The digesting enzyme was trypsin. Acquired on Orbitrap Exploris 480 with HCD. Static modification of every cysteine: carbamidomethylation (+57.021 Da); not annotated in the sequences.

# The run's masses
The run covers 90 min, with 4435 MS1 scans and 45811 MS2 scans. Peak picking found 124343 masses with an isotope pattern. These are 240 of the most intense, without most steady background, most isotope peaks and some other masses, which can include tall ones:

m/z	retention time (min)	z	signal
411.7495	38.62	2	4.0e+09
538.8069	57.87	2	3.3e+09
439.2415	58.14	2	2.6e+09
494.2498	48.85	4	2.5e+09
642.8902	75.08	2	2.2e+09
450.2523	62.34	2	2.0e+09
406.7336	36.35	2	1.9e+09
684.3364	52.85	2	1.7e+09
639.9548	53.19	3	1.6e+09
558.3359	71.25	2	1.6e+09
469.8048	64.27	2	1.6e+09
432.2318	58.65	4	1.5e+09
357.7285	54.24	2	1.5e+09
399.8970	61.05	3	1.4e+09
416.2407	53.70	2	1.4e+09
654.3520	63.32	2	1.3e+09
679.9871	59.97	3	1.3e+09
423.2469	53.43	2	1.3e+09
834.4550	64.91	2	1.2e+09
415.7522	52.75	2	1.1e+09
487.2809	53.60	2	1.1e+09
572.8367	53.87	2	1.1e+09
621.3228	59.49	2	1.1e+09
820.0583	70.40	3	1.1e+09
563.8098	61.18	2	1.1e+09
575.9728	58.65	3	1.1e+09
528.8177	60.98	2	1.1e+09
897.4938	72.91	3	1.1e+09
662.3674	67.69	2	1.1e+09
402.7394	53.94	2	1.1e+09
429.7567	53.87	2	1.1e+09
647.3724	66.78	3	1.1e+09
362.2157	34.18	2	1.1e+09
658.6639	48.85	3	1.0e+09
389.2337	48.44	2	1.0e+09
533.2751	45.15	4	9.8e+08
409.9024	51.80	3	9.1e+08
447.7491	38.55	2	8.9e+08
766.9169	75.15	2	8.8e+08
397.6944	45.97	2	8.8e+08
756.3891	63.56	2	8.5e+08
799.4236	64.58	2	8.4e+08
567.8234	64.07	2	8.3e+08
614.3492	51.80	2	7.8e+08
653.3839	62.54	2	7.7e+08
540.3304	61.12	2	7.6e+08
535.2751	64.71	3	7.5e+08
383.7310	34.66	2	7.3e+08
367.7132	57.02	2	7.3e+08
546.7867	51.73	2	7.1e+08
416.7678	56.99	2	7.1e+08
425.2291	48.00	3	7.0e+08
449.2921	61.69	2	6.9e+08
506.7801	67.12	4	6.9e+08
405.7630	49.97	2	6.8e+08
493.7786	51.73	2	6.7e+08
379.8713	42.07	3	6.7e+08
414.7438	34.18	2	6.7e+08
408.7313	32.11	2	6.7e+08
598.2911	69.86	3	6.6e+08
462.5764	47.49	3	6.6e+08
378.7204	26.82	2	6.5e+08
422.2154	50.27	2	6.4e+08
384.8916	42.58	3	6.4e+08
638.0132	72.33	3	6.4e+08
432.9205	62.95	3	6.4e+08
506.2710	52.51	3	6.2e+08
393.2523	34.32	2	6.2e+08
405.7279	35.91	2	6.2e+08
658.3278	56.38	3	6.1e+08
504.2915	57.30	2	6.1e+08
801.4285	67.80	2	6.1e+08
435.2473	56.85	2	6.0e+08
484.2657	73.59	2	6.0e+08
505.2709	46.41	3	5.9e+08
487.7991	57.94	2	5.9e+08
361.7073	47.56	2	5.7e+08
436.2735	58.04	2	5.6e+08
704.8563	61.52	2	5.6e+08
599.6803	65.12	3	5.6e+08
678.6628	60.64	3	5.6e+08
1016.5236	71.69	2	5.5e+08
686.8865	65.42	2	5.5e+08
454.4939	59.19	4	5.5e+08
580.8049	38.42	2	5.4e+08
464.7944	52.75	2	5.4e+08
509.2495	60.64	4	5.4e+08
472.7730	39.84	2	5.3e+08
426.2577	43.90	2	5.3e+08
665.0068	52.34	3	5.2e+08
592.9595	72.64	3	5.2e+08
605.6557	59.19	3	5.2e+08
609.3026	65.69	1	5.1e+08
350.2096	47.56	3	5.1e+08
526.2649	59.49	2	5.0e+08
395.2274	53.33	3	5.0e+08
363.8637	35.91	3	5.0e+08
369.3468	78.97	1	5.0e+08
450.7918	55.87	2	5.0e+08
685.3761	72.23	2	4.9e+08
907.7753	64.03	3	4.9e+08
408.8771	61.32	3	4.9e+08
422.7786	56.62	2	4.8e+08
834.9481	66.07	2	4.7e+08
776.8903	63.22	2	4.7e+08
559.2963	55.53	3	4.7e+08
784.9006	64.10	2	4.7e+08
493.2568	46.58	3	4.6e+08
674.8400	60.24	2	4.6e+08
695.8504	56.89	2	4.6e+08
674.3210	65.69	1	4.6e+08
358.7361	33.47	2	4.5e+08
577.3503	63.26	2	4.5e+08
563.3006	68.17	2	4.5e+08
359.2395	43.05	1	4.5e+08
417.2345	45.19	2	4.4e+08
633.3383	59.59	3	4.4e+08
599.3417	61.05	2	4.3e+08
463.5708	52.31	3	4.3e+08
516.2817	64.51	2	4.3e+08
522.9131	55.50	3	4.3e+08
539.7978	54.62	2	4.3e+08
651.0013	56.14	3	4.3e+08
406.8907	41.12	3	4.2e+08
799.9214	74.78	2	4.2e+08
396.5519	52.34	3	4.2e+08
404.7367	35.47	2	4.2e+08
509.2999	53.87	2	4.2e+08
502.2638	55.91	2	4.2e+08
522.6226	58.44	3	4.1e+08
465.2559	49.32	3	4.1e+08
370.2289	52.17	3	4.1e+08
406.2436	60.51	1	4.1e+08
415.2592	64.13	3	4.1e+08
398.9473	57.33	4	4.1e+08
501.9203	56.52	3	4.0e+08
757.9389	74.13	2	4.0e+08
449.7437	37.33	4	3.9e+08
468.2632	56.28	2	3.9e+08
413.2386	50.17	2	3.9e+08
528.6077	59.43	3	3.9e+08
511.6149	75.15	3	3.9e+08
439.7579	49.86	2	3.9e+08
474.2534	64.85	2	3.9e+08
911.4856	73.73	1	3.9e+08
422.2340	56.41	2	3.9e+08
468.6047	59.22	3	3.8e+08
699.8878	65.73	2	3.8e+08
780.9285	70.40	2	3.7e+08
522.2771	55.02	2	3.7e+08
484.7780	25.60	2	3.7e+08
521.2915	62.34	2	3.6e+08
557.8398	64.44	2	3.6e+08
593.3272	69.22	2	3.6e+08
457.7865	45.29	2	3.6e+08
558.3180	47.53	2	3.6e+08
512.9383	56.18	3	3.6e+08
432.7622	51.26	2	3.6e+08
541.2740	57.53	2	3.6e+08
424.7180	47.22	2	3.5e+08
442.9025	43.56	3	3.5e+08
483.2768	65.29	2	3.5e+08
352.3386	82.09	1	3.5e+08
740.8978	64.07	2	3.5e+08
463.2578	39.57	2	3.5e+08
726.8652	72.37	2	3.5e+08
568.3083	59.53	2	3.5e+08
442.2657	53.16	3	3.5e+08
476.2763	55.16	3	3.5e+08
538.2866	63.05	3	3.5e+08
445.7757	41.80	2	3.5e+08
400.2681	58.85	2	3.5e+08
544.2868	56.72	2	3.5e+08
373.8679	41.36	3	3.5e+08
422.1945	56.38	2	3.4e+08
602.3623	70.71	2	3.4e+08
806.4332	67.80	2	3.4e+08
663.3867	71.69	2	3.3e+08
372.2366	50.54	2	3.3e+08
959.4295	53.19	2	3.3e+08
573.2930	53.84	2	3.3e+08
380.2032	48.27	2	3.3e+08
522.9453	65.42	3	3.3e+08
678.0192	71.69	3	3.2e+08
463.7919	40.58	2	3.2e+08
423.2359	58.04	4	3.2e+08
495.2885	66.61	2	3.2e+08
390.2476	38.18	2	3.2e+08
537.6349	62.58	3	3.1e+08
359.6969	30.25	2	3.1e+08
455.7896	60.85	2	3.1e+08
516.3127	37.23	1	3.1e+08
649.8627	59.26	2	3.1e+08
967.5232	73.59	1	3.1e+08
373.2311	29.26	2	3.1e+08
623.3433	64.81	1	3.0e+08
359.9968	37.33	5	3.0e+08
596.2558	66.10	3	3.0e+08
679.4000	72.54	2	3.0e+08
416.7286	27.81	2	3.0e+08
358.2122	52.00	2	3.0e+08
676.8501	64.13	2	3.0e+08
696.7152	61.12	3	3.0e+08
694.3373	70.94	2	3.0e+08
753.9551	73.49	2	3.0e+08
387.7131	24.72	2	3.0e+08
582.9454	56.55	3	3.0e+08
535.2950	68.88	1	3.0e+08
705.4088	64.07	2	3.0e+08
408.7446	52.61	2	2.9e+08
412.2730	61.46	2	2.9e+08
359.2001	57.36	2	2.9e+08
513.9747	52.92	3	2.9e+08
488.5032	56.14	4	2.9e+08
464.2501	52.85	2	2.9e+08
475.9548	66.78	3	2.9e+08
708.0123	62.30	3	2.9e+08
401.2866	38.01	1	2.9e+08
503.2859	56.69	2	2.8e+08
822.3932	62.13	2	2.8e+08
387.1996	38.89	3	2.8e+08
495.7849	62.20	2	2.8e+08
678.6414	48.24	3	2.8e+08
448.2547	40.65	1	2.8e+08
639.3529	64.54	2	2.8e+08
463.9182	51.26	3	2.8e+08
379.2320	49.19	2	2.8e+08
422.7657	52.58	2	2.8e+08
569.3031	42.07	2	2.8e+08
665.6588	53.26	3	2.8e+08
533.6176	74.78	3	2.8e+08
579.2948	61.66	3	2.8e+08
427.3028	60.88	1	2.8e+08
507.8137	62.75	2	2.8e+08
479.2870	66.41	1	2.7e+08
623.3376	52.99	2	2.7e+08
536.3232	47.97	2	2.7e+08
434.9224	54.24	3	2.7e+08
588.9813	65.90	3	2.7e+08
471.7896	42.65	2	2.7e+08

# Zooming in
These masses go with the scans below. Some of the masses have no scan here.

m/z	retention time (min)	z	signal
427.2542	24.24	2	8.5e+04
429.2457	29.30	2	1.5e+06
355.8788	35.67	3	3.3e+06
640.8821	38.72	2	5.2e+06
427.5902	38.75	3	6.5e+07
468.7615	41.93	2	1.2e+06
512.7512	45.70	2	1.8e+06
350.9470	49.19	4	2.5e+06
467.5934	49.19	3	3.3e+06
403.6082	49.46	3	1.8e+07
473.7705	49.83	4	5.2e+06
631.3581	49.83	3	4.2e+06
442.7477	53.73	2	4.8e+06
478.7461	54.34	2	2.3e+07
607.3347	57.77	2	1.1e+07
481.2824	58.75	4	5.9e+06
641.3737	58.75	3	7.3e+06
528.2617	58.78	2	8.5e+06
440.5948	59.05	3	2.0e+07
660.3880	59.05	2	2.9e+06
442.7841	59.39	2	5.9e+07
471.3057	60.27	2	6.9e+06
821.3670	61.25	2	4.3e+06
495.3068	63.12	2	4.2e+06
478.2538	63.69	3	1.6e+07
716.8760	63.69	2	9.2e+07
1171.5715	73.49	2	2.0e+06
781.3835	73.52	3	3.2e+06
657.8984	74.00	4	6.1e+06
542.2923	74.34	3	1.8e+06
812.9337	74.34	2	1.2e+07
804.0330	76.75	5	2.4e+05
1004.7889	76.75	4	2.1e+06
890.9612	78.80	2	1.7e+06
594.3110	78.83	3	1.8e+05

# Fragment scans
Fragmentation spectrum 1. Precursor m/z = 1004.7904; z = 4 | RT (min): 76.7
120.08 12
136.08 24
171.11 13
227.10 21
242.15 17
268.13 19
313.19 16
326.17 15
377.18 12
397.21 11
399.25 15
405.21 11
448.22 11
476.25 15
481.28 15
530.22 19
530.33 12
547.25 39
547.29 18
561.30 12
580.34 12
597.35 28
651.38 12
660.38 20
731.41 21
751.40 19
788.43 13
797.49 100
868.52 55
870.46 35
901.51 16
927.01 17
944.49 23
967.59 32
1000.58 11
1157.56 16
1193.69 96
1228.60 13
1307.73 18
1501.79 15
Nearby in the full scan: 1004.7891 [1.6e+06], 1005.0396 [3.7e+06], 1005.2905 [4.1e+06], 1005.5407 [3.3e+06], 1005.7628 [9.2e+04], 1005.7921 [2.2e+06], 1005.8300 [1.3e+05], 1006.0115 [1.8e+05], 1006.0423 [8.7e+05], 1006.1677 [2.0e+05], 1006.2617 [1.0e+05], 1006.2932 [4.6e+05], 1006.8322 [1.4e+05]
Top candidate: VAAAYAIAGIVKDEELSADYIIPSTFNPEVAPAVAAAVAK
Estimated probability: 99%
Competing matches: none
Fragment annotation: 530.33 -> y6 | 797.49 -> y9 | 399.25 -> y9 2+ | 868.52 -> y10 | 967.59 -> y11 | 1193.69 -> y13 | 597.35 -> y13 2+ | 1307.73 -> y14 | 870.46 -> y18 2+ | 927.01 -> y19 2+ | 171.11 -> b2 | 242.15 -> b3 | 313.19 -> b4 | 476.25 -> b5 | 547.29 -> b6 | 731.41 -> b8 | 788.43 -> b9 | 901.51 -> b10 | 1000.58 -> b11 | 1501.79 -> b15 | 751.40 -> b15 2+ | 944.49 -> b19 2+ | 227.10 -> int. PE | 326.17 -> int. PEV | 377.18 -> int. AAAY | 397.21 -> int. PEVA | 481.28 -> int. PAVAAA | 547.25 -> int. PSTFN | 120.08 -> immonium F | 136.08 -> immonium Y

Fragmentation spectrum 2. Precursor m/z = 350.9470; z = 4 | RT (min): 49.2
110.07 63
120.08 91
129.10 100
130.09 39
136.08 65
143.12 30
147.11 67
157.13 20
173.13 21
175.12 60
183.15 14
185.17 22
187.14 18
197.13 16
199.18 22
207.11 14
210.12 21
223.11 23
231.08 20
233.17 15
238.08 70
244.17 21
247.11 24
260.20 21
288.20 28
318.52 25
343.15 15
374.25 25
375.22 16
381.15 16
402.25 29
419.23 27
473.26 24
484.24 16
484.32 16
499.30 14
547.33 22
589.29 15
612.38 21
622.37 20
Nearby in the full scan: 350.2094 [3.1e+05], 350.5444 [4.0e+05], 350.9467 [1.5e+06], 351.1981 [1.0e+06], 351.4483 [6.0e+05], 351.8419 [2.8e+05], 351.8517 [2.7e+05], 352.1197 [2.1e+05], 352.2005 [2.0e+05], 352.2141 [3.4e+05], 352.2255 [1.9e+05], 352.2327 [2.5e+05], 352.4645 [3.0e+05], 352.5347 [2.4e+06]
Top candidate: NYGIHTLDIAKR
Estimated probability: 90%
Competing matches: none
Fragment annotation: 175.12 -> y1 | 374.25 -> y3 | 244.17 -> y4 2+ | 318.52 -> y8 3+ | 375.22 -> y10 3+ | 110.07 -> immonium H | 136.08 -> immonium Y

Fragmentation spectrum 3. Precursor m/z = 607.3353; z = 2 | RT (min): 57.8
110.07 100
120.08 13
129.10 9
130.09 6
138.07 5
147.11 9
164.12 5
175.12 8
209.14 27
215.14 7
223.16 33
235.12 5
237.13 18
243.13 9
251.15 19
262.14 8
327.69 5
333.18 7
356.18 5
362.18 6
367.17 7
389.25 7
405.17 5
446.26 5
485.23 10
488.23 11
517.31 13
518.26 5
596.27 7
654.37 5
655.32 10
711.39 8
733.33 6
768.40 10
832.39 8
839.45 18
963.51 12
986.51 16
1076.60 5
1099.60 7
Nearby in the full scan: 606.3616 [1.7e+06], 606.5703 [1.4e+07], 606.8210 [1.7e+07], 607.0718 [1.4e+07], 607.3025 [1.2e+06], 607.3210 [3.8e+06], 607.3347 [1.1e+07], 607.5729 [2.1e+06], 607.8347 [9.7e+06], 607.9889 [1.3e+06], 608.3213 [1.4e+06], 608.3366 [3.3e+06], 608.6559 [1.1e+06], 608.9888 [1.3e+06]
Top candidate: HIEFQILADK
Estimated probability: 99%
Competing matches: none
Fragment annotation: 147.11 -> y1 | 262.14 -> y2 | 333.18 -> y3 | 446.26 -> y4 | 963.51 -> y8 | 1076.60 -> y9 | 251.15 -> b2 | 655.32 -> b5 | 768.40 -> b6 | 129.10 -> y1-H2O | 130.09 -> y1-NH3 | 362.18 -> b3-H2O | 223.16 -> a2 | 215.14 -> int. IE-CO | 243.13 -> int. IE | 405.17 -> int. EFQ | 518.26 -> int. IEFQ | 110.07 -> immonium H | 120.08 -> immonium F
Probable co-eluting peptide: HVHLSEEHIEILFGAGHQLTR [z=4] - 175.12 -> y1 | 237.13 -> b2 | 389.25 -> y3 | 517.31 -> y4 | 654.37 -> y5 | 711.39 -> y6 | 832.39 -> b7 | 839.45 -> y8 | 986.51 -> y9 | 1099.60 -> y10

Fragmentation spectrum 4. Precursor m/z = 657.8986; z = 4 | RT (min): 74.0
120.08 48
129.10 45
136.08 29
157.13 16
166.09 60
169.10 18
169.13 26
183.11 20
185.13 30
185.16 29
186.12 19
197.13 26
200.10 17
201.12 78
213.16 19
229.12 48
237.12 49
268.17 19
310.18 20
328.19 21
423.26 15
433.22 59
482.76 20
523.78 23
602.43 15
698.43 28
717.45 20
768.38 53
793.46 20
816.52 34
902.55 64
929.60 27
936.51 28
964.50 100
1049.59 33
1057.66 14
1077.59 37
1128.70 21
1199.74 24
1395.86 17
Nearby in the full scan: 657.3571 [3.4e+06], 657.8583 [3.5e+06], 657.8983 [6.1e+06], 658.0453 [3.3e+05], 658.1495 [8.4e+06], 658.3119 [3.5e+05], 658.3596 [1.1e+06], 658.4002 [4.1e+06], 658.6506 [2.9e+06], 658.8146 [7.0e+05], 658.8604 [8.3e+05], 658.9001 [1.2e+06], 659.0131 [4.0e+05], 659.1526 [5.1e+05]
Top candidate: EVVIAQGKPPTLPVAAQLVDLLTKK
Estimated probability: 90%
Competing matches: none
Fragment annotation: 602.43 -> y5 | 717.45 -> y6 | 816.52 -> y7 | 929.60 -> y8 | 1057.66 -> y9 | 1128.70 -> y10 | 1199.74 -> y11 | 1395.86 -> y13 | 698.43 -> y13 2+ | 902.55 -> y17 2+ | 229.12 -> b2 | 328.19 -> b3 | 129.10 -> y1-H2O | 310.18 -> b3-H2O | 423.26 -> b4-H2O | 201.12 -> a2 | 268.17 -> int. PVA

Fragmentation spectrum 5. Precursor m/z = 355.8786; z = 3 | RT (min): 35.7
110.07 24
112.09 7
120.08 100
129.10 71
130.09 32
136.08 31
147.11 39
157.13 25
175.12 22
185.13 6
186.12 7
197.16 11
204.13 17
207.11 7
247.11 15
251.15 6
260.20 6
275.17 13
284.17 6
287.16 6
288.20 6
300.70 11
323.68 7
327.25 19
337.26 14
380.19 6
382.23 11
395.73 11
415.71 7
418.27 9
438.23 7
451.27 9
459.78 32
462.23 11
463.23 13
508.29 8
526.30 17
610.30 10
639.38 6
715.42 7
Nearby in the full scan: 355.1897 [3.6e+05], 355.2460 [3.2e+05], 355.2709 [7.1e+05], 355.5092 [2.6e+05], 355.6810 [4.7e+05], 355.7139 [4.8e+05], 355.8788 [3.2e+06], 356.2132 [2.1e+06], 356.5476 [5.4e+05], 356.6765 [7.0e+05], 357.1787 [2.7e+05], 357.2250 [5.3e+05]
Top candidate: FKRPVYAGK
Estimated probability: 99%
Competing matches: none
Fragment annotation: 147.11 -> y1 | 204.13 -> y2 | 275.17 -> y3 | 438.23 -> y4 | 395.73 -> y7 2+ | 459.78 -> y8 2+ | 129.10 -> y1-H2O | 130.09 -> y1-NH3 | 186.12 -> y2-H2O | 451.27 -> y8-NH3 2+ | 112.09 -> immonium R-NH3 | 120.08 -> immonium F | 136.08 -> immonium Y

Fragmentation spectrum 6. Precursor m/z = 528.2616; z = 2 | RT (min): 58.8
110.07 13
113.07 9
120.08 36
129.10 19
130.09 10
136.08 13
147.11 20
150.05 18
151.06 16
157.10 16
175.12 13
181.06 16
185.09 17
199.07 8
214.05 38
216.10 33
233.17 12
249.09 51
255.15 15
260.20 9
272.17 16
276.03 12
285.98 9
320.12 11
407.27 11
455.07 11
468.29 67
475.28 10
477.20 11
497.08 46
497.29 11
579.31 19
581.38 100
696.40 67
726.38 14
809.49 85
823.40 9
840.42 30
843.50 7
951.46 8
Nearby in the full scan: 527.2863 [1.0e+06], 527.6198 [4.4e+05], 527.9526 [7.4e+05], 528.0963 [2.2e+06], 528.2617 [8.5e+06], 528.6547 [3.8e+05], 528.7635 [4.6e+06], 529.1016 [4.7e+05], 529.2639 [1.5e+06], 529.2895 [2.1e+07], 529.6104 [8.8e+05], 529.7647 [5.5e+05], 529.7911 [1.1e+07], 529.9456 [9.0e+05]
Top candidate: SQNFGDFLK
Estimated probability: 99%
Competing matches: none
Fragment annotation: 147.11 -> y1 | 260.20 -> y2 | 407.27 -> y3 | 579.31 -> y5 | 726.38 -> y6 | 840.42 -> y7 | 216.10 -> b2 | 129.10 -> y1-H2O | 130.09 -> y1-NH3 | 823.40 -> y7-NH3 | 951.46 -> y8-NH3 | 199.07 -> b2-NH3 | 320.12 -> int. FGD | 120.08 -> immonium F

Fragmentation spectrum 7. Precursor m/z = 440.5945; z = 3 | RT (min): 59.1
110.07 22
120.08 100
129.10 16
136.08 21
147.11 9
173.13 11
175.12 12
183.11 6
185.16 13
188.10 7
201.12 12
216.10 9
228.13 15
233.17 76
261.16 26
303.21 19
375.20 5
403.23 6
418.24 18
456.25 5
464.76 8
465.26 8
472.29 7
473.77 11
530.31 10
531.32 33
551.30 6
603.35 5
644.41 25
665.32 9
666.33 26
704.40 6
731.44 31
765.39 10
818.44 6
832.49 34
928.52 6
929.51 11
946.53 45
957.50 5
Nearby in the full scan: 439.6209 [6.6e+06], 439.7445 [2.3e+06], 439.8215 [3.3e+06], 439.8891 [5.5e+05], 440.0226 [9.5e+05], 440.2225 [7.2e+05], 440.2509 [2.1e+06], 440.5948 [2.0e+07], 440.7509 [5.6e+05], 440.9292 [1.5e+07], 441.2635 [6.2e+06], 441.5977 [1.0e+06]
Top candidate: LFINTSLIDRK
Estimated probability: 99%
Competing matches: none
Fragment annotation: 147.11 -> y1 | 303.21 -> y2 | 418.24 -> y3 | 531.32 -> y4 | 644.41 -> y5 | 731.44 -> y6 | 832.49 -> y7 | 946.53 -> y8 | 473.77 -> y8 2+ | 530.31 -> y9 2+ | 261.16 -> b2 | 129.10 -> y1-H2O | 928.52 -> y8-H2O | 929.51 -> y8-NH3 | 464.76 -> y8-H2O 2+ | 465.26 -> y8-NH3 2+ | 233.17 -> a2 | 173.13 -> int. SL-CO | 183.11 -> int. SL-H2O | 188.10 -> int. NT-CO | 201.12 -> int. SL | 216.10 -> int. NT | 228.13 -> int. IN | 375.20 -> int. FIN | 120.08 -> immonium F

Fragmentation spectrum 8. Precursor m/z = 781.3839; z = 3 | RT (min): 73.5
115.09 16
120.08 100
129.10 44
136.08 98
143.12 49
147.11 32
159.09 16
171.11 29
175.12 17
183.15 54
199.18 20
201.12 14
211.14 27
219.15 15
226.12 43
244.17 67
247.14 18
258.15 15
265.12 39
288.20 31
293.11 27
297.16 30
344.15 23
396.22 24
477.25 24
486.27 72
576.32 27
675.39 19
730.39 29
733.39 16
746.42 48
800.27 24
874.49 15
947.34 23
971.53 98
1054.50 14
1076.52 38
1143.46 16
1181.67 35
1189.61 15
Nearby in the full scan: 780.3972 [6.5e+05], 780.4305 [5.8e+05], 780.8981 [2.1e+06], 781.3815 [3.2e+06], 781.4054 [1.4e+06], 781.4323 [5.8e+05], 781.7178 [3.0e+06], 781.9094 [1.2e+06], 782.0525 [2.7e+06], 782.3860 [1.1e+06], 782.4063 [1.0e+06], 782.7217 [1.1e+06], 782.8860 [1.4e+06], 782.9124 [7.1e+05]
Top candidate: YEGGDYDFLTPLPQAVVAQMK
Estimated probability: 99%
Competing matches: none
Fragment annotation: 147.11 -> y1 | 477.25 -> y4 | 576.32 -> y5 | 675.39 -> y6 | 746.42 -> y7 | 874.49 -> y8 | 971.53 -> y9 | 486.27 -> y9 2+ | 1181.67 -> y11 | 293.11 -> b2 | 800.27 -> b7 | 947.34 -> b8 | 129.10 -> y1-H2O | 1143.46 -> b10-H2O | 265.12 -> a2 | 143.12 -> int. AV-CO | 171.11 -> int. AV | 183.15 -> int. PL-CO | 211.14 -> int. PL | 226.12 -> int. PQ | 297.16 -> int. PQA | 396.22 -> int. PQAV | 120.08 -> immonium F | 136.08 -> immonium Y

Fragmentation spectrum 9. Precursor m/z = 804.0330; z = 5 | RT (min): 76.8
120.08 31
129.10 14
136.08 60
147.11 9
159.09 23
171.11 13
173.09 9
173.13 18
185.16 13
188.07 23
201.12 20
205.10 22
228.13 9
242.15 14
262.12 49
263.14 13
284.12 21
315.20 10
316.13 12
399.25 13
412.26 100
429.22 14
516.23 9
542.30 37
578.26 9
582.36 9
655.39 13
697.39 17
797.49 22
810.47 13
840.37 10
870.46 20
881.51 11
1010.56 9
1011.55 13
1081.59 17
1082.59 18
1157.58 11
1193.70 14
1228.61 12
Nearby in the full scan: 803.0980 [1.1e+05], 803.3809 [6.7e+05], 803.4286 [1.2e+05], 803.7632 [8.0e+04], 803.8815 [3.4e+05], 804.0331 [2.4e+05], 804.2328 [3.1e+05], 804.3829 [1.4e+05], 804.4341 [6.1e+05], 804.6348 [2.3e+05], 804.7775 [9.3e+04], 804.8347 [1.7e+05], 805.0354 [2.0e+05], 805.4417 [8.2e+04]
Same neutral mass as scan 1, at another charge and at about the same time. Recurring here: that scan's b2, b3, y9, y9 2+, y13 and y18 2+.
Top candidate: VAAAYAIAGIVKDEELSADYIIPSTFNPEVAPAVAAAVAK
Estimated probability: 60%
Competing matches: none
Fragment annotation: 147.11 -> y1 | 315.20 -> y7 2+ | 797.49 -> y9 | 399.25 -> y9 2+ | 1193.70 -> y13 | 870.46 -> y18 2+ | 171.11 -> b2 | 242.15 -> b3 | 129.10 -> y1-H2O | 201.12 -> y2-NH3 | 120.08 -> immonium F | 136.08 -> immonium Y

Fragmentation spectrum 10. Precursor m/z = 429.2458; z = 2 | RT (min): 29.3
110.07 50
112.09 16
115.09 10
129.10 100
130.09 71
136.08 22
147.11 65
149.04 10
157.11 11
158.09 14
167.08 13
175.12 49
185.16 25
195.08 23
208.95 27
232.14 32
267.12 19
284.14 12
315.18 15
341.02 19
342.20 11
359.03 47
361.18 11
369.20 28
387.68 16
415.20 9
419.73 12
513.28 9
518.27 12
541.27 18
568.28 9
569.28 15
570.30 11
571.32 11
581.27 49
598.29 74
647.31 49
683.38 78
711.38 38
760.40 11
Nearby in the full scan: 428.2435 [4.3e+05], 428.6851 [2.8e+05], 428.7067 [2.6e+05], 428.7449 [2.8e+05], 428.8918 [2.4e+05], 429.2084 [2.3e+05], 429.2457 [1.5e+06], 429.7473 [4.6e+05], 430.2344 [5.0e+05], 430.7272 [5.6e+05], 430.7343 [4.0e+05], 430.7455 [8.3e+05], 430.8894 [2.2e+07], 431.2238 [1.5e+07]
Top candidate: GTRPEGIK
Estimated probability: 95%
Competing matches: none
Fragment annotation: 147.11 -> y1 | 315.18 -> b3 | 541.27 -> b5 | 598.29 -> b6 | 711.38 -> b7 | 129.10 -> y1-H2O | 130.09 -> y1-NH3 | 581.27 -> b6-NH3 | 513.28 -> a5 | 570.30 -> a6 | 683.38 -> a7 | 112.09 -> immonium R-NH3

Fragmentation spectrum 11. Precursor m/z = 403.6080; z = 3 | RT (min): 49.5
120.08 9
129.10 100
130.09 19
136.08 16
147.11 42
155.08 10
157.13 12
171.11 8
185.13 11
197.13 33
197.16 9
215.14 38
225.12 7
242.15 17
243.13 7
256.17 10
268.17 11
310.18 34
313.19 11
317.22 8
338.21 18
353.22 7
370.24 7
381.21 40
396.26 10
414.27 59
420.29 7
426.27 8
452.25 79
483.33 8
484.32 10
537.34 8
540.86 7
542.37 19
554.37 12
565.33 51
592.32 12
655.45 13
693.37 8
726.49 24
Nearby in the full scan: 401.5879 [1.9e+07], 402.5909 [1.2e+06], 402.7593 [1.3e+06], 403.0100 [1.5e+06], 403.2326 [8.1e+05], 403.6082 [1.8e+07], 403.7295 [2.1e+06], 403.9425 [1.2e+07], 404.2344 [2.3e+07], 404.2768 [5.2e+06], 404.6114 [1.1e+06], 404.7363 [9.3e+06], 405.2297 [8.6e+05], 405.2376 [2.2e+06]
Top candidate: KLGALAIKPGLK
Estimated probability: 99%
Competing matches: none
Fragment annotation: 147.11 -> y1 | 317.22 -> y3 | 414.27 -> y4 | 542.37 -> y5 | 655.45 -> y6 | 726.49 -> y7 | 420.29 -> y8 2+ | 484.32 -> y10 2+ | 540.86 -> y11 2+ | 370.24 -> b4 | 483.33 -> b5 | 554.37 -> b6 | 129.10 -> y1-H2O | 130.09 -> y1-NH3 | 396.26 -> y4-H2O | 353.22 -> b4-NH3 | 537.34 -> b6-NH3 | 242.15 -> int. LGA | 256.17 -> int. ALA | 268.17 -> int. PGL | 313.19 -> int. GALA

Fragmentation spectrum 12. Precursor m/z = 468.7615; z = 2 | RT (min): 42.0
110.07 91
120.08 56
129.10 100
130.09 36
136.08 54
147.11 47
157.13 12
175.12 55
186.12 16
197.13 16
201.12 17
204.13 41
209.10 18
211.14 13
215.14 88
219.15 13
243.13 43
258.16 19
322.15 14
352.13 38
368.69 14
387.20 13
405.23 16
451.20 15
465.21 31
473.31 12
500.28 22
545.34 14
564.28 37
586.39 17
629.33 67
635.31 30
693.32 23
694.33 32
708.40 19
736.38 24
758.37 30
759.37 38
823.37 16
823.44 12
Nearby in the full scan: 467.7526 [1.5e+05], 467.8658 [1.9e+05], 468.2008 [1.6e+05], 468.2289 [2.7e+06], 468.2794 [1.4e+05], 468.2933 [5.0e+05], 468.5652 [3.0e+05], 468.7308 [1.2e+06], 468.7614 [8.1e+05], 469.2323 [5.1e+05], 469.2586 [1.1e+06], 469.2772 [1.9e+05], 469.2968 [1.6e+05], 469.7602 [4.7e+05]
Top candidate: LDYLEKR
Estimated probability: 80%
Competing matches: none
Fragment annotation: 175.12 -> y1 | 545.34 -> y4 | 708.40 -> y5 | 823.44 -> y6 | 201.12 -> a2 | 136.08 -> immonium Y

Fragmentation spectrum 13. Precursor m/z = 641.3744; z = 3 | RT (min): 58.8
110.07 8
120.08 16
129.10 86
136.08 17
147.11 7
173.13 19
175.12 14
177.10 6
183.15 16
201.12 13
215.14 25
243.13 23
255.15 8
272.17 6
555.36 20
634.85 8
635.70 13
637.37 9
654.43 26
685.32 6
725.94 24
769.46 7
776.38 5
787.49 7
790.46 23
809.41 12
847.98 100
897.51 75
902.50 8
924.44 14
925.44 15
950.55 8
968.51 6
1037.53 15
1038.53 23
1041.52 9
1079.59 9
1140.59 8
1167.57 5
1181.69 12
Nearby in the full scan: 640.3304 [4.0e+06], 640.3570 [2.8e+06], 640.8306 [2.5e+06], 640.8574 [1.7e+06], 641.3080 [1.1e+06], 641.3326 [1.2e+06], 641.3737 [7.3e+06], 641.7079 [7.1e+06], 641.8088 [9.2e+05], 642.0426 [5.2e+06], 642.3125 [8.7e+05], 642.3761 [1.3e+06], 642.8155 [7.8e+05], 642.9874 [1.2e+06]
Top candidate: KVDEIRPITTDVGLLPR
Estimated probability: 99%
Competing matches: none
Fragment annotation: 175.12 -> y1 | 272.17 -> y2 | 555.36 -> y5 | 654.43 -> y6 | 769.46 -> y7 | 1181.69 -> y11 | 725.94 -> y13 2+ | 790.46 -> y14 2+ | 847.98 -> y15 2+ | 897.51 -> y16 2+ | 634.85 -> b11 2+ | 255.15 -> y2-NH3 | 635.70 -> precursor-NH3 3+ | 215.14 -> int. IT | 243.13 -> int. EI

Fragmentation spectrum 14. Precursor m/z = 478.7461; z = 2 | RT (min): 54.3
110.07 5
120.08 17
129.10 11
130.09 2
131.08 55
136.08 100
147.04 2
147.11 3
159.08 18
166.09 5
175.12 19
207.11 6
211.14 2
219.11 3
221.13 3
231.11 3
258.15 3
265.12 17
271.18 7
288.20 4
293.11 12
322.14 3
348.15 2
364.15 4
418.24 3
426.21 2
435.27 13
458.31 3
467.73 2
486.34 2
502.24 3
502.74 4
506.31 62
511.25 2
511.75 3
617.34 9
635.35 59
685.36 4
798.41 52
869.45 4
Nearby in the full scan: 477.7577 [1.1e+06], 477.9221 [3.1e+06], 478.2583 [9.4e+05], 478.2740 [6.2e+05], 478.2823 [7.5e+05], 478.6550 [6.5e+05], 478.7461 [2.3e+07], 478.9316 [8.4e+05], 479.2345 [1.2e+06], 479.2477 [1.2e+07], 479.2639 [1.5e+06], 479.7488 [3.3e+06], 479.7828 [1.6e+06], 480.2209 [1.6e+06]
Top candidate: SAYEAFIR
Estimated probability: 99%
Competing matches: none
Fragment annotation: 175.12 -> y1 | 288.20 -> y2 | 435.27 -> y3 | 506.31 -> y4 | 635.35 -> y5 | 798.41 -> y6 | 869.45 -> y7 | 159.08 -> b2 | 322.14 -> b3 | 271.18 -> y2-NH3 | 418.24 -> y3-NH3 | 617.34 -> y5-H2O | 131.08 -> a2 | 219.11 -> int. AF | 265.12 -> int. YE-CO | 293.11 -> int. YE | 348.15 -> int. EAF | 364.15 -> int. AYE | 120.08 -> immonium F | 136.08 -> immonium Y

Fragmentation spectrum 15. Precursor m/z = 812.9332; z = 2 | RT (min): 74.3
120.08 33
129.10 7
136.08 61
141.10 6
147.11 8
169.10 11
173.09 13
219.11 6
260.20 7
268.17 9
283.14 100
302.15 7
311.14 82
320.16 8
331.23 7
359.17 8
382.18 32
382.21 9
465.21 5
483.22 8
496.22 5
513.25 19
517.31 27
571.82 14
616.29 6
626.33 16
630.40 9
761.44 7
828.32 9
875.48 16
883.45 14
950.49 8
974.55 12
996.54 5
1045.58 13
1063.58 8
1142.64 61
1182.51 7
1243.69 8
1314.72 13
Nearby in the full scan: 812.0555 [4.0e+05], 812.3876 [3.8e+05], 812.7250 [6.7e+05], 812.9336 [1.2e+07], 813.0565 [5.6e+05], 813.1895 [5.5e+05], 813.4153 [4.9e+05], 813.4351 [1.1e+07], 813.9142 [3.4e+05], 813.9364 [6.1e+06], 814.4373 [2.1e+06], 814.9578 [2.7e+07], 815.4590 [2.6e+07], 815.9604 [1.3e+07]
Top candidate: YFATPAVNMIWALK
Estimated probability: 99%
Competing matches: none
Fragment annotation: 147.11 -> y1 | 260.20 -> y2 | 331.23 -> y3 | 517.31 -> y4 | 630.40 -> y5 | 761.44 -> y6 | 875.48 -> y7 | 974.55 -> y8 | 1045.58 -> y9 | 1142.64 -> y10 | 571.82 -> y10 2+ | 1243.69 -> y11 | 1314.72 -> y12 | 311.14 -> b2 | 382.18 -> b3 | 483.22 -> b4 | 129.10 -> y1-H2O | 465.21 -> b4-H2O | 283.14 -> a2 | 141.10 -> int. PA-CO | 169.10 -> int. PA | 173.09 -> int. AT | 219.11 -> int. FA | 268.17 -> int. PAV | 302.15 -> int. FAT-H2O | 320.16 -> int. FAT | 359.17 -> int. NMI | 382.21 -> int. PAVN | 513.25 -> int. PAVNM | 626.33 -> int. PAVNMI | 120.08 -> immonium F | 136.08 -> immonium Y

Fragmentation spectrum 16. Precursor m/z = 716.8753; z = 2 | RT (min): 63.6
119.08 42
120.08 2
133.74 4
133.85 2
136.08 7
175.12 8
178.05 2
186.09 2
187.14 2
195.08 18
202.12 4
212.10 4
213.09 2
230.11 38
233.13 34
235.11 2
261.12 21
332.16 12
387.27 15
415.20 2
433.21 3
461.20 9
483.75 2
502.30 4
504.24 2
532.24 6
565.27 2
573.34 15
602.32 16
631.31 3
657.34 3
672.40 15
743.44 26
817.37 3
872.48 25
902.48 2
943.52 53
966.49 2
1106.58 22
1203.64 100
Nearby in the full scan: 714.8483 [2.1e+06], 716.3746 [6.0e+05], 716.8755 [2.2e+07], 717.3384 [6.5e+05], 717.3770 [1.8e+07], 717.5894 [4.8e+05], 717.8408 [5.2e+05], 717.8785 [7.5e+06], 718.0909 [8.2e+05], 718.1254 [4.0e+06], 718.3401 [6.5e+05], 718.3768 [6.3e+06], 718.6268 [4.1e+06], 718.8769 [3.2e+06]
Top candidate: TQPYAEAVADLVR
Estimated probability: 99%
Competing matches: none
Fragment annotation: 175.12 -> y1 | 387.27 -> y3 | 502.30 -> y4 | 573.34 -> y5 | 672.40 -> y6 | 743.44 -> y7 | 872.48 -> y8 | 943.52 -> y9 | 1106.58 -> y10 | 1203.64 -> y11 | 602.32 -> y11 2+ | 230.11 -> b2 | 657.34 -> y12-H2O 2+ | 212.10 -> b2-H2O | 213.09 -> b2-NH3 | 202.12 -> a2 | 233.13 -> int. PY-CO | 235.11 -> int. YA | 261.12 -> int. PY | 332.16 -> int. PYA | 461.20 -> int. PYAE | 532.24 -> int. PYAEA | 631.31 -> int. PYAEAV | 136.08 -> immonium Y

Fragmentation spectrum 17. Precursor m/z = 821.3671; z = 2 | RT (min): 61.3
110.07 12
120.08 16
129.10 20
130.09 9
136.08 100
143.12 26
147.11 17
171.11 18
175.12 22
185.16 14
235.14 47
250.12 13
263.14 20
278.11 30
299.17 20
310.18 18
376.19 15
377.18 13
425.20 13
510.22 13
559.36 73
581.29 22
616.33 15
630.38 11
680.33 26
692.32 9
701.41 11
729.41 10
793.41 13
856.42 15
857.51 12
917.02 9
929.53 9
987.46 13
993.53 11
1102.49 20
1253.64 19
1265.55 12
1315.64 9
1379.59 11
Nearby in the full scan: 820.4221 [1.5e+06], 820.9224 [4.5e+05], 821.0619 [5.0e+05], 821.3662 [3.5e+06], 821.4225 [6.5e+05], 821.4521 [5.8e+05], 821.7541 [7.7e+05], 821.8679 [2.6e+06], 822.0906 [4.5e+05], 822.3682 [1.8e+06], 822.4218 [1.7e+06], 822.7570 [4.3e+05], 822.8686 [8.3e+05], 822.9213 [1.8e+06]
Top candidate: VYNYDMFQGVDYK
Estimated probability: 99%
Competing matches: none
Fragment annotation: 147.11 -> y1 | 310.18 -> y2 | 425.20 -> y3 | 581.29 -> y5 | 856.42 -> y7 | 987.46 -> y8 | 1102.49 -> y9 | 1265.55 -> y10 | 1379.59 -> y11 | 263.14 -> b2 | 377.18 -> b3 | 129.10 -> y1-H2O | 130.09 -> y1-NH3 | 692.32 -> y6-NH3 | 235.14 -> a2 | 250.12 -> int. YN-CO | 278.11 -> int. YN | 120.08 -> immonium F | 136.08 -> immonium Y

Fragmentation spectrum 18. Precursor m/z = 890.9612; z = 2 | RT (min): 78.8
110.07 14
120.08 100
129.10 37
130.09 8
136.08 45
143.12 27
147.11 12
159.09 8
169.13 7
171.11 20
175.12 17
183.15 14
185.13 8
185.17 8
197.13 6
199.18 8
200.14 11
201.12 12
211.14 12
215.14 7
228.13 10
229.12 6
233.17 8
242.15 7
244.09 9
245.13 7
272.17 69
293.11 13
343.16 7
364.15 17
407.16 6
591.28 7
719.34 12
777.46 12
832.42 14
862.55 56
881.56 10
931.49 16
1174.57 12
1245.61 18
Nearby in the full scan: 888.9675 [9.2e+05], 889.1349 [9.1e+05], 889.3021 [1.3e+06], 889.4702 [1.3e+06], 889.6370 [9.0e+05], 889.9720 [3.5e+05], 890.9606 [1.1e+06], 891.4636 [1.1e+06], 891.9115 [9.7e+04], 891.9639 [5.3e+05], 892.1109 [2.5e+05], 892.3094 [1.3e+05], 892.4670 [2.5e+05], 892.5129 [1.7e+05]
Top candidate: FSGDLAGALVGADAFIGIS
Estimated probability: 90%
Competing matches: none
Fragment annotation: 407.16 -> b4 | 591.28 -> b6 | 719.34 -> b8 | 832.42 -> b9 | 931.49 -> b10 | 1174.57 -> b13 | 1245.61 -> b14 | 201.12 -> y2-H2O | 228.13 -> int. VGA | 242.15 -> int. LAG | 244.09 -> int. GAD | 343.16 -> int. VGAD | 120.08 -> immonium F

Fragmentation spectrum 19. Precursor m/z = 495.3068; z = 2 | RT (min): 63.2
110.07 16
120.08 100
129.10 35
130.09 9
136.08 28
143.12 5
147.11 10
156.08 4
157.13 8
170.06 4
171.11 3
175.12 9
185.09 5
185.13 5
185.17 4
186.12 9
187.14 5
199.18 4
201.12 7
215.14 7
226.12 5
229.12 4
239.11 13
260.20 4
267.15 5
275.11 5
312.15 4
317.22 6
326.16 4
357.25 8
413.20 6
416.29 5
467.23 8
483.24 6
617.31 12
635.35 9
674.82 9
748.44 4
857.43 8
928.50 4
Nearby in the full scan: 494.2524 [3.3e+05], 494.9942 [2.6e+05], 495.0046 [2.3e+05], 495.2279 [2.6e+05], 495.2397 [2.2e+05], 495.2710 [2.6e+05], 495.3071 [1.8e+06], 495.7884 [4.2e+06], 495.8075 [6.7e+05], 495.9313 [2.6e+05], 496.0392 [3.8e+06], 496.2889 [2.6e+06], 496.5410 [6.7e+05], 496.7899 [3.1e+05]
Top candidate: LATSFLPIK
Estimated probability: 95%
Competing matches: none
Fragment annotation: 147.11 -> y1 | 260.20 -> y2 | 357.25 -> y3 | 185.13 -> b2 | 129.10 -> y1-H2O | 130.09 -> y1-NH3 | 157.13 -> a2 | 120.08 -> immonium F

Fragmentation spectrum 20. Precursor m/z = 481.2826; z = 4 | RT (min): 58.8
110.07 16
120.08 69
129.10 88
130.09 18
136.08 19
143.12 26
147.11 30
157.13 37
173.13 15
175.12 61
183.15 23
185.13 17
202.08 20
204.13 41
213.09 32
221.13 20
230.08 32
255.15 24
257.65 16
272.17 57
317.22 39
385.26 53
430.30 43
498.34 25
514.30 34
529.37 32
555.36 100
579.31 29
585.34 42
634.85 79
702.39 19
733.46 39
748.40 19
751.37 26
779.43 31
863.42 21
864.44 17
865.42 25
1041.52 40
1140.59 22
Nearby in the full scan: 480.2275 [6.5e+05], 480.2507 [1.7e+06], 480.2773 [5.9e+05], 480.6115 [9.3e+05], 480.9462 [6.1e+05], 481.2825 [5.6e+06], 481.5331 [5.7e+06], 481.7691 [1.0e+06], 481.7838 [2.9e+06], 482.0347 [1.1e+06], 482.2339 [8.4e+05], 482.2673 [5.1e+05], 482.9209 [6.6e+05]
Same neutral mass as scan 13, at another charge and at about the same time. The peaks in common include scan 13's b11 2+, y1, y2 and y5.
Top candidate: KVDEIRPITTDVGLLPR
Estimated probability: 90%
Competing matches: none
Fragment annotation: 175.12 -> y1 | 272.17 -> y2 | 385.26 -> y3 | 498.34 -> y4 | 555.36 -> y5 | 634.85 -> b11 2+ | 255.15 -> y2-NH3

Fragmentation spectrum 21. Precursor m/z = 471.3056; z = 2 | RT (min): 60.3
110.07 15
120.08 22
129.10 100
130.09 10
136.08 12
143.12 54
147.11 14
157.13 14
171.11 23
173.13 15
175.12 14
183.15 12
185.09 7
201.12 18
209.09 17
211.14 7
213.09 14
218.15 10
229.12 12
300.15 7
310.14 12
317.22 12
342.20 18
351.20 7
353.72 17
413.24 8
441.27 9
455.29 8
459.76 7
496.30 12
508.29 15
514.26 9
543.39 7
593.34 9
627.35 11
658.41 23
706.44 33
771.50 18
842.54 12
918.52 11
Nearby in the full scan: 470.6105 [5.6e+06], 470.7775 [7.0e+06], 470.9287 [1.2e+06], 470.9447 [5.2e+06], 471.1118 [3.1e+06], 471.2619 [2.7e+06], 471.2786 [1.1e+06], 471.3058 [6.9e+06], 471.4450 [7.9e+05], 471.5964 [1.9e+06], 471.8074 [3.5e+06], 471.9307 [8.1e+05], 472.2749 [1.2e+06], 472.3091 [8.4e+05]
Top candidate: VAIDIIVAK
Estimated probability: 99%
Competing matches: none
Fragment annotation: 147.11 -> y1 | 218.15 -> y2 | 317.22 -> y3 | 543.39 -> y5 | 658.41 -> y6 | 771.50 -> y7 | 842.54 -> y8 | 171.11 -> b2 | 129.10 -> y1-H2O | 130.09 -> y1-NH3 | 201.12 -> y2-NH3 | 143.12 -> a2 | 300.15 -> int. AID | 342.20 -> int. IDI | 441.27 -> int. DIIV | 455.29 -> int. IDII

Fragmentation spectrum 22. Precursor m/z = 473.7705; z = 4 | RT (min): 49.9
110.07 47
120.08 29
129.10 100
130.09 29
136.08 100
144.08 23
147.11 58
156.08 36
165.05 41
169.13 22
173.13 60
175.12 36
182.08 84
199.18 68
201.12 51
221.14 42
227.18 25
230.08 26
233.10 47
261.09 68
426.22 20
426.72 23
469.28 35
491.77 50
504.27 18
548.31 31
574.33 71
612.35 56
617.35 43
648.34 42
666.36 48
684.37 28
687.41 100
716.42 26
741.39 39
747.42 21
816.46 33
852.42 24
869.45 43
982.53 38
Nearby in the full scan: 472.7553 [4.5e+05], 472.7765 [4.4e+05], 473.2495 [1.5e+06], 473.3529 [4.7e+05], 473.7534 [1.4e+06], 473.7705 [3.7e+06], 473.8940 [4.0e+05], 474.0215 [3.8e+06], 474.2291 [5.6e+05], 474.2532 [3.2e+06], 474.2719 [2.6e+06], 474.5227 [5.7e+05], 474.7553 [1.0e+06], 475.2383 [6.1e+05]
Top candidate: SGKPVQSLIIQEHGGTLK
Estimated probability: 90%
Competing matches: none
Fragment annotation: 147.11 -> y1 | 612.35 -> y6 | 741.39 -> y7 | 869.45 -> y8 | 982.53 -> y9 | 491.77 -> y9 2+ | 548.31 -> y10 2+ | 469.28 -> b5 | 684.37 -> b7 | 129.10 -> y1-H2O | 130.09 -> y1-NH3 | 201.12 -> y4-NH3 2+ | 852.42 -> y8-NH3 | 426.22 -> y8-H2O 2+ | 426.72 -> y8-NH3 2+ | 666.36 -> b7-H2O | 110.07 -> immonium H

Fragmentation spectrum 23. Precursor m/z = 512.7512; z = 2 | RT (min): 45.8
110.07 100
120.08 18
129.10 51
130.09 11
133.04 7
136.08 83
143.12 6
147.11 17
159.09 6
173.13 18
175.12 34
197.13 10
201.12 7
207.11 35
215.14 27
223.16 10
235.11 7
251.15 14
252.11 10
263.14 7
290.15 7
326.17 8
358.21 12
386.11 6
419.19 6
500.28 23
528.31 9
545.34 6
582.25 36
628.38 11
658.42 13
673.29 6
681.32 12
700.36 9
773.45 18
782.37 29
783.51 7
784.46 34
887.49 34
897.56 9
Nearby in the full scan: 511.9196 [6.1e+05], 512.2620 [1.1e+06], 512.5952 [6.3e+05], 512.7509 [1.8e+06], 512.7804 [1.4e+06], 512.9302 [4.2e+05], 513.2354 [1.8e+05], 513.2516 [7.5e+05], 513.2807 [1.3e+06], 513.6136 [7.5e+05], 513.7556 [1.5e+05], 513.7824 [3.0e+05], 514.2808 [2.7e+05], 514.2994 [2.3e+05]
Top candidate: EITVYEDR
Estimated probability: 99%
Competing matches: none
Fragment annotation: 175.12 -> y1 | 290.15 -> y2 | 419.19 -> y3 | 582.25 -> y4 | 681.32 -> y5 | 782.37 -> y6 | 326.17 -> b3-H2O | 215.14 -> a2 | 136.08 -> immonium Y

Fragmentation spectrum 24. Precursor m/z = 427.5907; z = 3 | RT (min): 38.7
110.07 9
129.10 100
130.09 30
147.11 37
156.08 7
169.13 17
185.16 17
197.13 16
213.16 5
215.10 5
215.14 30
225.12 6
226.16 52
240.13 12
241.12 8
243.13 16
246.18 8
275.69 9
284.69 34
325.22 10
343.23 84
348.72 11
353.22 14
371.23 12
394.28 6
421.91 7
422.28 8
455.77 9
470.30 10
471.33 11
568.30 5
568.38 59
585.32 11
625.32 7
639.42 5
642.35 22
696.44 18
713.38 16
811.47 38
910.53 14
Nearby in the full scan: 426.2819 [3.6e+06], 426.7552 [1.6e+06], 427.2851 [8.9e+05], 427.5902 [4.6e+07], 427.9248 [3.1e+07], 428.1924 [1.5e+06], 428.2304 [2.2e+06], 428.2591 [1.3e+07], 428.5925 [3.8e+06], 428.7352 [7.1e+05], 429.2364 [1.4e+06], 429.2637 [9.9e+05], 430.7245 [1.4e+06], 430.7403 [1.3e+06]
Top candidate: KELVDGAPKPVK
Estimated probability: 99%
Competing matches: none
Fragment annotation: 147.11 -> y1 | 246.18 -> y2 | 343.23 -> y3 | 471.33 -> y4 | 568.38 -> y5 | 284.69 -> y5 2+ | 639.42 -> y6 | 696.44 -> y7 | 348.72 -> y7 2+ | 811.47 -> y8 | 910.53 -> y9 | 455.77 -> y9 2+ | 371.23 -> b3 | 470.30 -> b4 | 585.32 -> b5 | 642.35 -> b6 | 713.38 -> b7 | 129.10 -> y1-H2O | 130.09 -> y1-NH3 | 325.22 -> y3-H2O | 240.13 -> b2-H2O | 241.12 -> b2-NH3 | 353.22 -> b3-H2O | 568.30 -> b5-NH3 | 625.32 -> b6-NH3 | 421.91 -> precursor-NH3 3+ | 169.13 -> int. PV-CO | 185.16 -> int. LV-CO | 197.13 -> int. PV | 213.16 -> int. LV | 215.10 -> int. VD | 215.14 -> int. EL-CO | 225.12 -> int. EL-H2O | 226.16 -> int. PK | 243.13 -> int. EL | 422.28 -> int. PKPV

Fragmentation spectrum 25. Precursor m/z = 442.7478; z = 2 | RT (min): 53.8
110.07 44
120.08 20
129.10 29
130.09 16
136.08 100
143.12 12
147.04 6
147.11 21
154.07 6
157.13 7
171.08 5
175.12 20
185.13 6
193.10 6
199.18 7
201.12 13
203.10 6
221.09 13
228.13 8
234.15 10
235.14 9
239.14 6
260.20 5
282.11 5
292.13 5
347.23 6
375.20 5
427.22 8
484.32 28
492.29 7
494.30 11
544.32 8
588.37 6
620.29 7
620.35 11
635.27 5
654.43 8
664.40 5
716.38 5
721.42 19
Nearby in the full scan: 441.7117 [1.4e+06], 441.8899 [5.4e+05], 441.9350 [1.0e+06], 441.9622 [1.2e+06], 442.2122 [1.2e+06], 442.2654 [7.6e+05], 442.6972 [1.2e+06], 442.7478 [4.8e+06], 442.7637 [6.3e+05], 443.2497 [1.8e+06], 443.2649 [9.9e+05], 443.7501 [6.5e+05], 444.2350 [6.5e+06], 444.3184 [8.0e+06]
Top candidate: YGAVFLSK
Estimated probability: 99%
Competing matches: none
Fragment annotation: 147.11 -> y1 | 234.15 -> y2 | 347.23 -> y3 | 494.30 -> y4 | 664.40 -> y6 | 721.42 -> y7 | 221.09 -> b2 | 292.13 -> b3 | 129.10 -> y1-H2O | 130.09 -> y1-NH3 | 239.14 -> y4-NH3 2+ | 193.10 -> a2 | 201.12 -> int. LS | 228.13 -> int. GAV | 375.20 -> int. GAVF | 120.08 -> immonium F | 136.08 -> immonium Y

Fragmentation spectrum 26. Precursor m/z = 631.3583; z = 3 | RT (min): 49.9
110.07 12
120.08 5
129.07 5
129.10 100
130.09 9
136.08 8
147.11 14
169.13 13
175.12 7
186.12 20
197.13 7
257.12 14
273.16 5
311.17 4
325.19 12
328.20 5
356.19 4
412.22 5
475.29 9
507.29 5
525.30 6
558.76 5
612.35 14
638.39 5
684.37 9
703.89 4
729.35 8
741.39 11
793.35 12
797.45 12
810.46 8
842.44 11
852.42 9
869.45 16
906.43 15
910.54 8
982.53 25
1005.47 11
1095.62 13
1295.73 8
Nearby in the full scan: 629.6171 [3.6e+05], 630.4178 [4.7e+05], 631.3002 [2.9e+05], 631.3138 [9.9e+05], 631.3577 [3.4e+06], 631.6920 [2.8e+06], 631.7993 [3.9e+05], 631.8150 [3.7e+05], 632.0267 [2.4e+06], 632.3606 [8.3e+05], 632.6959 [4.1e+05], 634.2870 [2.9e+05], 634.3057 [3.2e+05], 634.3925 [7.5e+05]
Same neutral mass as scan 22, at another charge and at about the same time. Recurring here: scan 22's b7, y1, y6, y7, y8 and y9.
Top candidate: SGKPVQSLIIQEHGGTLK
Estimated probability: 99%
Competing matches: none
Fragment annotation: 147.11 -> y1 | 475.29 -> y5 | 612.35 -> y6 | 741.39 -> y7 | 869.45 -> y8 | 982.53 -> y9 | 1095.62 -> y10 | 1295.73 -> y12 | 810.46 -> y15 2+ | 273.16 -> b3 | 684.37 -> b7 | 797.45 -> b8 | 910.54 -> b9 | 129.10 -> y1-H2O | 130.09 -> y1-NH3 | 852.42 -> y8-NH3 | 703.89 -> y13-NH3 2+ | 325.19 -> int. PVQ | 412.22 -> int. PVQS | 525.30 -> int. PVQSL | 638.39 -> int. PVQSLI | 110.07 -> immonium H

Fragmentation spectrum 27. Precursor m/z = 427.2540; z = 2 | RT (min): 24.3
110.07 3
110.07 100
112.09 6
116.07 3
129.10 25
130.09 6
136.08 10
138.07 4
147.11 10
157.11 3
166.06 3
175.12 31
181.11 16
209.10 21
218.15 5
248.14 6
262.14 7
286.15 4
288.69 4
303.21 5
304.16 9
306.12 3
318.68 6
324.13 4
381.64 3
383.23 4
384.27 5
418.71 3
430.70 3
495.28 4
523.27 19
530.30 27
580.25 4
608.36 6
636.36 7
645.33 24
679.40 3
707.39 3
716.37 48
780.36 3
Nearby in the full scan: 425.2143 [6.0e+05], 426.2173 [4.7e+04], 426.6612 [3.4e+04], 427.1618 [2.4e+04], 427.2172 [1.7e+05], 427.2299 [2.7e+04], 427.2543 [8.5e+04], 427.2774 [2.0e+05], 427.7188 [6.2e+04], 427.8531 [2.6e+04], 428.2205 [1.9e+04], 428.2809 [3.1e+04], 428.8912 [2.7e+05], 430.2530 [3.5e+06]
Top candidate: RTQHLAK
Estimated probability: 65%
Competing matches: none
Fragment annotation: 147.11 -> y1 | 218.15 -> y2 | 523.27 -> b4 | 262.14 -> b4 2+ | 636.36 -> b5 | 318.68 -> b5 2+ | 707.39 -> b6 | 129.10 -> y1-H2O | 130.09 -> y1-NH3 | 495.28 -> a4 | 608.36 -> a5 | 679.40 -> a6 | 110.07 -> immonium H | 112.09 -> immonium R-NH3
Probable co-eluting peptide: HADQQVR [z=2] - 175.12 -> y1 | 209.10 -> b2 | 324.13 -> b3 | 530.30 -> y4 | 580.25 -> b5 | 645.33 -> y5 | 716.37 -> y6

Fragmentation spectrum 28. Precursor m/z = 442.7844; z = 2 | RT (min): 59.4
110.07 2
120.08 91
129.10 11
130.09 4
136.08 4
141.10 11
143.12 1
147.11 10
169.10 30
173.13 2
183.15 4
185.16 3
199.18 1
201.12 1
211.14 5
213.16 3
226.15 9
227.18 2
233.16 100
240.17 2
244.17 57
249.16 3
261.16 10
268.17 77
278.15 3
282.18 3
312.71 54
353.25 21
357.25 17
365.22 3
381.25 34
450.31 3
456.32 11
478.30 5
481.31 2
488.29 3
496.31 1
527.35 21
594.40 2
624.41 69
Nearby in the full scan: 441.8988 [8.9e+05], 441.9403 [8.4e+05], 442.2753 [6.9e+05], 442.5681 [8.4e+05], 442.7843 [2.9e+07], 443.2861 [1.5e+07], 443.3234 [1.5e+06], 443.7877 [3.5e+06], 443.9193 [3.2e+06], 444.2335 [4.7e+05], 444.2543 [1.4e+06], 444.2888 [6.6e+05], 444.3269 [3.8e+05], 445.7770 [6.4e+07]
Top candidate: FIPAVLPK
Estimated probability: 95%
Competing matches: none
Fragment annotation: 147.11 -> y1 | 244.17 -> y2 | 357.25 -> y3 | 456.32 -> y4 | 527.35 -> y5 | 624.41 -> y6 | 312.71 -> y6 2+ | 261.16 -> b2 | 129.10 -> y1-H2O | 130.09 -> y1-NH3 | 226.15 -> y2-H2O | 233.16 -> a2 | 141.10 -> int. PA-CO | 169.10 -> int. PA | 183.15 -> int. IP-CO | 185.16 -> int. VL-CO | 211.14 -> int. IP | 213.16 -> int. VL | 268.17 -> int. PAV | 282.18 -> int. IPA | 381.25 -> int. IPAV | 478.30 -> int. PAVLP | 120.08 -> immonium F

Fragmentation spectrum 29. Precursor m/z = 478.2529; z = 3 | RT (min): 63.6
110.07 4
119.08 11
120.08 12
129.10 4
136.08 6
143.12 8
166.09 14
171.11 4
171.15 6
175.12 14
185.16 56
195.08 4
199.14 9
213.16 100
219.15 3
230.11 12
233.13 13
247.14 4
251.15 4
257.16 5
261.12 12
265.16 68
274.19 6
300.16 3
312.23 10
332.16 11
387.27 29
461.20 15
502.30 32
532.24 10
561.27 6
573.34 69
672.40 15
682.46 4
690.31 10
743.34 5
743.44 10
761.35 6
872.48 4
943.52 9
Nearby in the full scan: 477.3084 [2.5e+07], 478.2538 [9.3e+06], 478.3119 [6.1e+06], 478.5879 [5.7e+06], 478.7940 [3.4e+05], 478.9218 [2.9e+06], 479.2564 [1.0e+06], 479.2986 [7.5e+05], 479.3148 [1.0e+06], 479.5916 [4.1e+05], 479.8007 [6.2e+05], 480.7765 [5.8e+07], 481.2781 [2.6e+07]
The same neutral mass as scan 16, in a different charge state and at about the same time. Recurring here: that scan's y1, y3, y4, y5, y6, y7, y8 and y9.
Top candidate: TQPYAEAVADLVR
Estimated probability: 99%
Competing matches: none
Fragment annotation: 175.12 -> y1 | 274.19 -> y2 | 387.27 -> y3 | 502.30 -> y4 | 573.34 -> y5 | 672.40 -> y6 | 743.44 -> y7 | 872.48 -> y8 | 943.52 -> y9 | 230.11 -> b2 | 561.27 -> b5 | 690.31 -> b6 | 761.35 -> b7 | 257.16 -> y2-NH3 | 743.34 -> b7-H2O | 300.16 -> int. EAV | 332.16 -> int. PYA | 461.20 -> int. PYAE | 532.24 -> int. PYAEA | 136.08 -> immonium Y

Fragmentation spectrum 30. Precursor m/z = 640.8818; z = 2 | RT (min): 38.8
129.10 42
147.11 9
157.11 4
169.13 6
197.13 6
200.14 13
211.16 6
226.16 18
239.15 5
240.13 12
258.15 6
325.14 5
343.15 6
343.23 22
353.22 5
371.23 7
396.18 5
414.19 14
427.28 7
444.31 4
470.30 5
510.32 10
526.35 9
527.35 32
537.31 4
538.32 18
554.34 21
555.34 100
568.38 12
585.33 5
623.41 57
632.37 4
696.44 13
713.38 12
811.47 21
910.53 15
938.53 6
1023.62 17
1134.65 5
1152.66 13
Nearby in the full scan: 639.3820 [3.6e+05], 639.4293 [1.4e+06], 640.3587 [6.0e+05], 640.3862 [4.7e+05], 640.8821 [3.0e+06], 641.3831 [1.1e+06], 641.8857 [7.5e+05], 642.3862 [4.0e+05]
The same neutral mass as scan 24, in a different charge state and at about the same time. Shared peaks include that scan's b5, b7, y1, y3, y5, y7, y8 and y9.
Top candidate: KELVDGAPKPVK
Estimated probability: 99%
Competing matches: none
Fragment annotation: 147.11 -> y1 | 343.23 -> y3 | 568.38 -> y5 | 696.44 -> y7 | 811.47 -> y8 | 910.53 -> y9 | 1023.62 -> y10 | 1152.66 -> y11 | 258.15 -> b2 | 371.23 -> b3 | 470.30 -> b4 | 585.33 -> b5 | 713.38 -> b7 | 938.53 -> b9 | 1134.65 -> b11 | 129.10 -> y1-H2O | 240.13 -> b2-H2O | 353.22 -> b3-H2O | 632.37 -> precursor-NH3 2+

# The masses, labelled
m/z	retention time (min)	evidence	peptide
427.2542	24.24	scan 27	RTQHLAK (uncertain)
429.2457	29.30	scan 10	GTRPEGIK
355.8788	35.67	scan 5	FKRPVYAGK
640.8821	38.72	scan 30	KELVDGAPKPVK
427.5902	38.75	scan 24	KELVDGAPKPVK
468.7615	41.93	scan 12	LDYLEKR (uncertain)
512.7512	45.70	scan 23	EITVYEDR
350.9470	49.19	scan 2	NYGIHTLDIAKR
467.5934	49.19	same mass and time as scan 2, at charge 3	NYGIHTLDIAKR
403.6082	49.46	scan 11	KLGALAIKPGLK
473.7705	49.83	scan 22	SGKPVQSLIIQEHGGTLK
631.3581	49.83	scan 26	SGKPVQSLIIQEHGGTLK
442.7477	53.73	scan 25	YGAVFLSK
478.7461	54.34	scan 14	SAYEAFIR
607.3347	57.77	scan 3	HIEFQILADK
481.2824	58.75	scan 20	KVDEIRPITTDVGLLPR
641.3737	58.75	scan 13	KVDEIRPITTDVGLLPR
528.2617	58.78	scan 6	SQNFGDFLK
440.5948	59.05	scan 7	LFINTSLIDRK
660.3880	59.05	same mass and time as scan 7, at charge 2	LFINTSLIDRK
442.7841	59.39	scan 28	FIPAVLPK
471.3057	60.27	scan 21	VAIDIIVAK
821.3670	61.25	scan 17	VYNYDMFQGVDYK
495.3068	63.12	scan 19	LATSFLPIK
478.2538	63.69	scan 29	TQPYAEAVADLVR
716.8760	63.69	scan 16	TQPYAEAVADLVR
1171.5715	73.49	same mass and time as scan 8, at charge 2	YEGGDYDFLTPLPQAVVAQMK
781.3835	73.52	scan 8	YEGGDYDFLTPLPQAVVAQMK
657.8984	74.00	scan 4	EVVIAQGKPPTLPVAAQLVDLLTKK
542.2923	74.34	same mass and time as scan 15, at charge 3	YFATPAVNMIWALK
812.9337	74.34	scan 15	YFATPAVNMIWALK
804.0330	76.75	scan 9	VAAAYAIAGIVKDEELSADYIIPSTFNPEVAPAVAAAVAK (uncertain)
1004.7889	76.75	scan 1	VAAAYAIAGIVKDEELSADYIIPSTFNPEVAPAVAAAVAK
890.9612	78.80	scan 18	FSGDLAGALVGADAFIGIS
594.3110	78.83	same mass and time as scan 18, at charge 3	FSGDLAGALVGADAFIGIS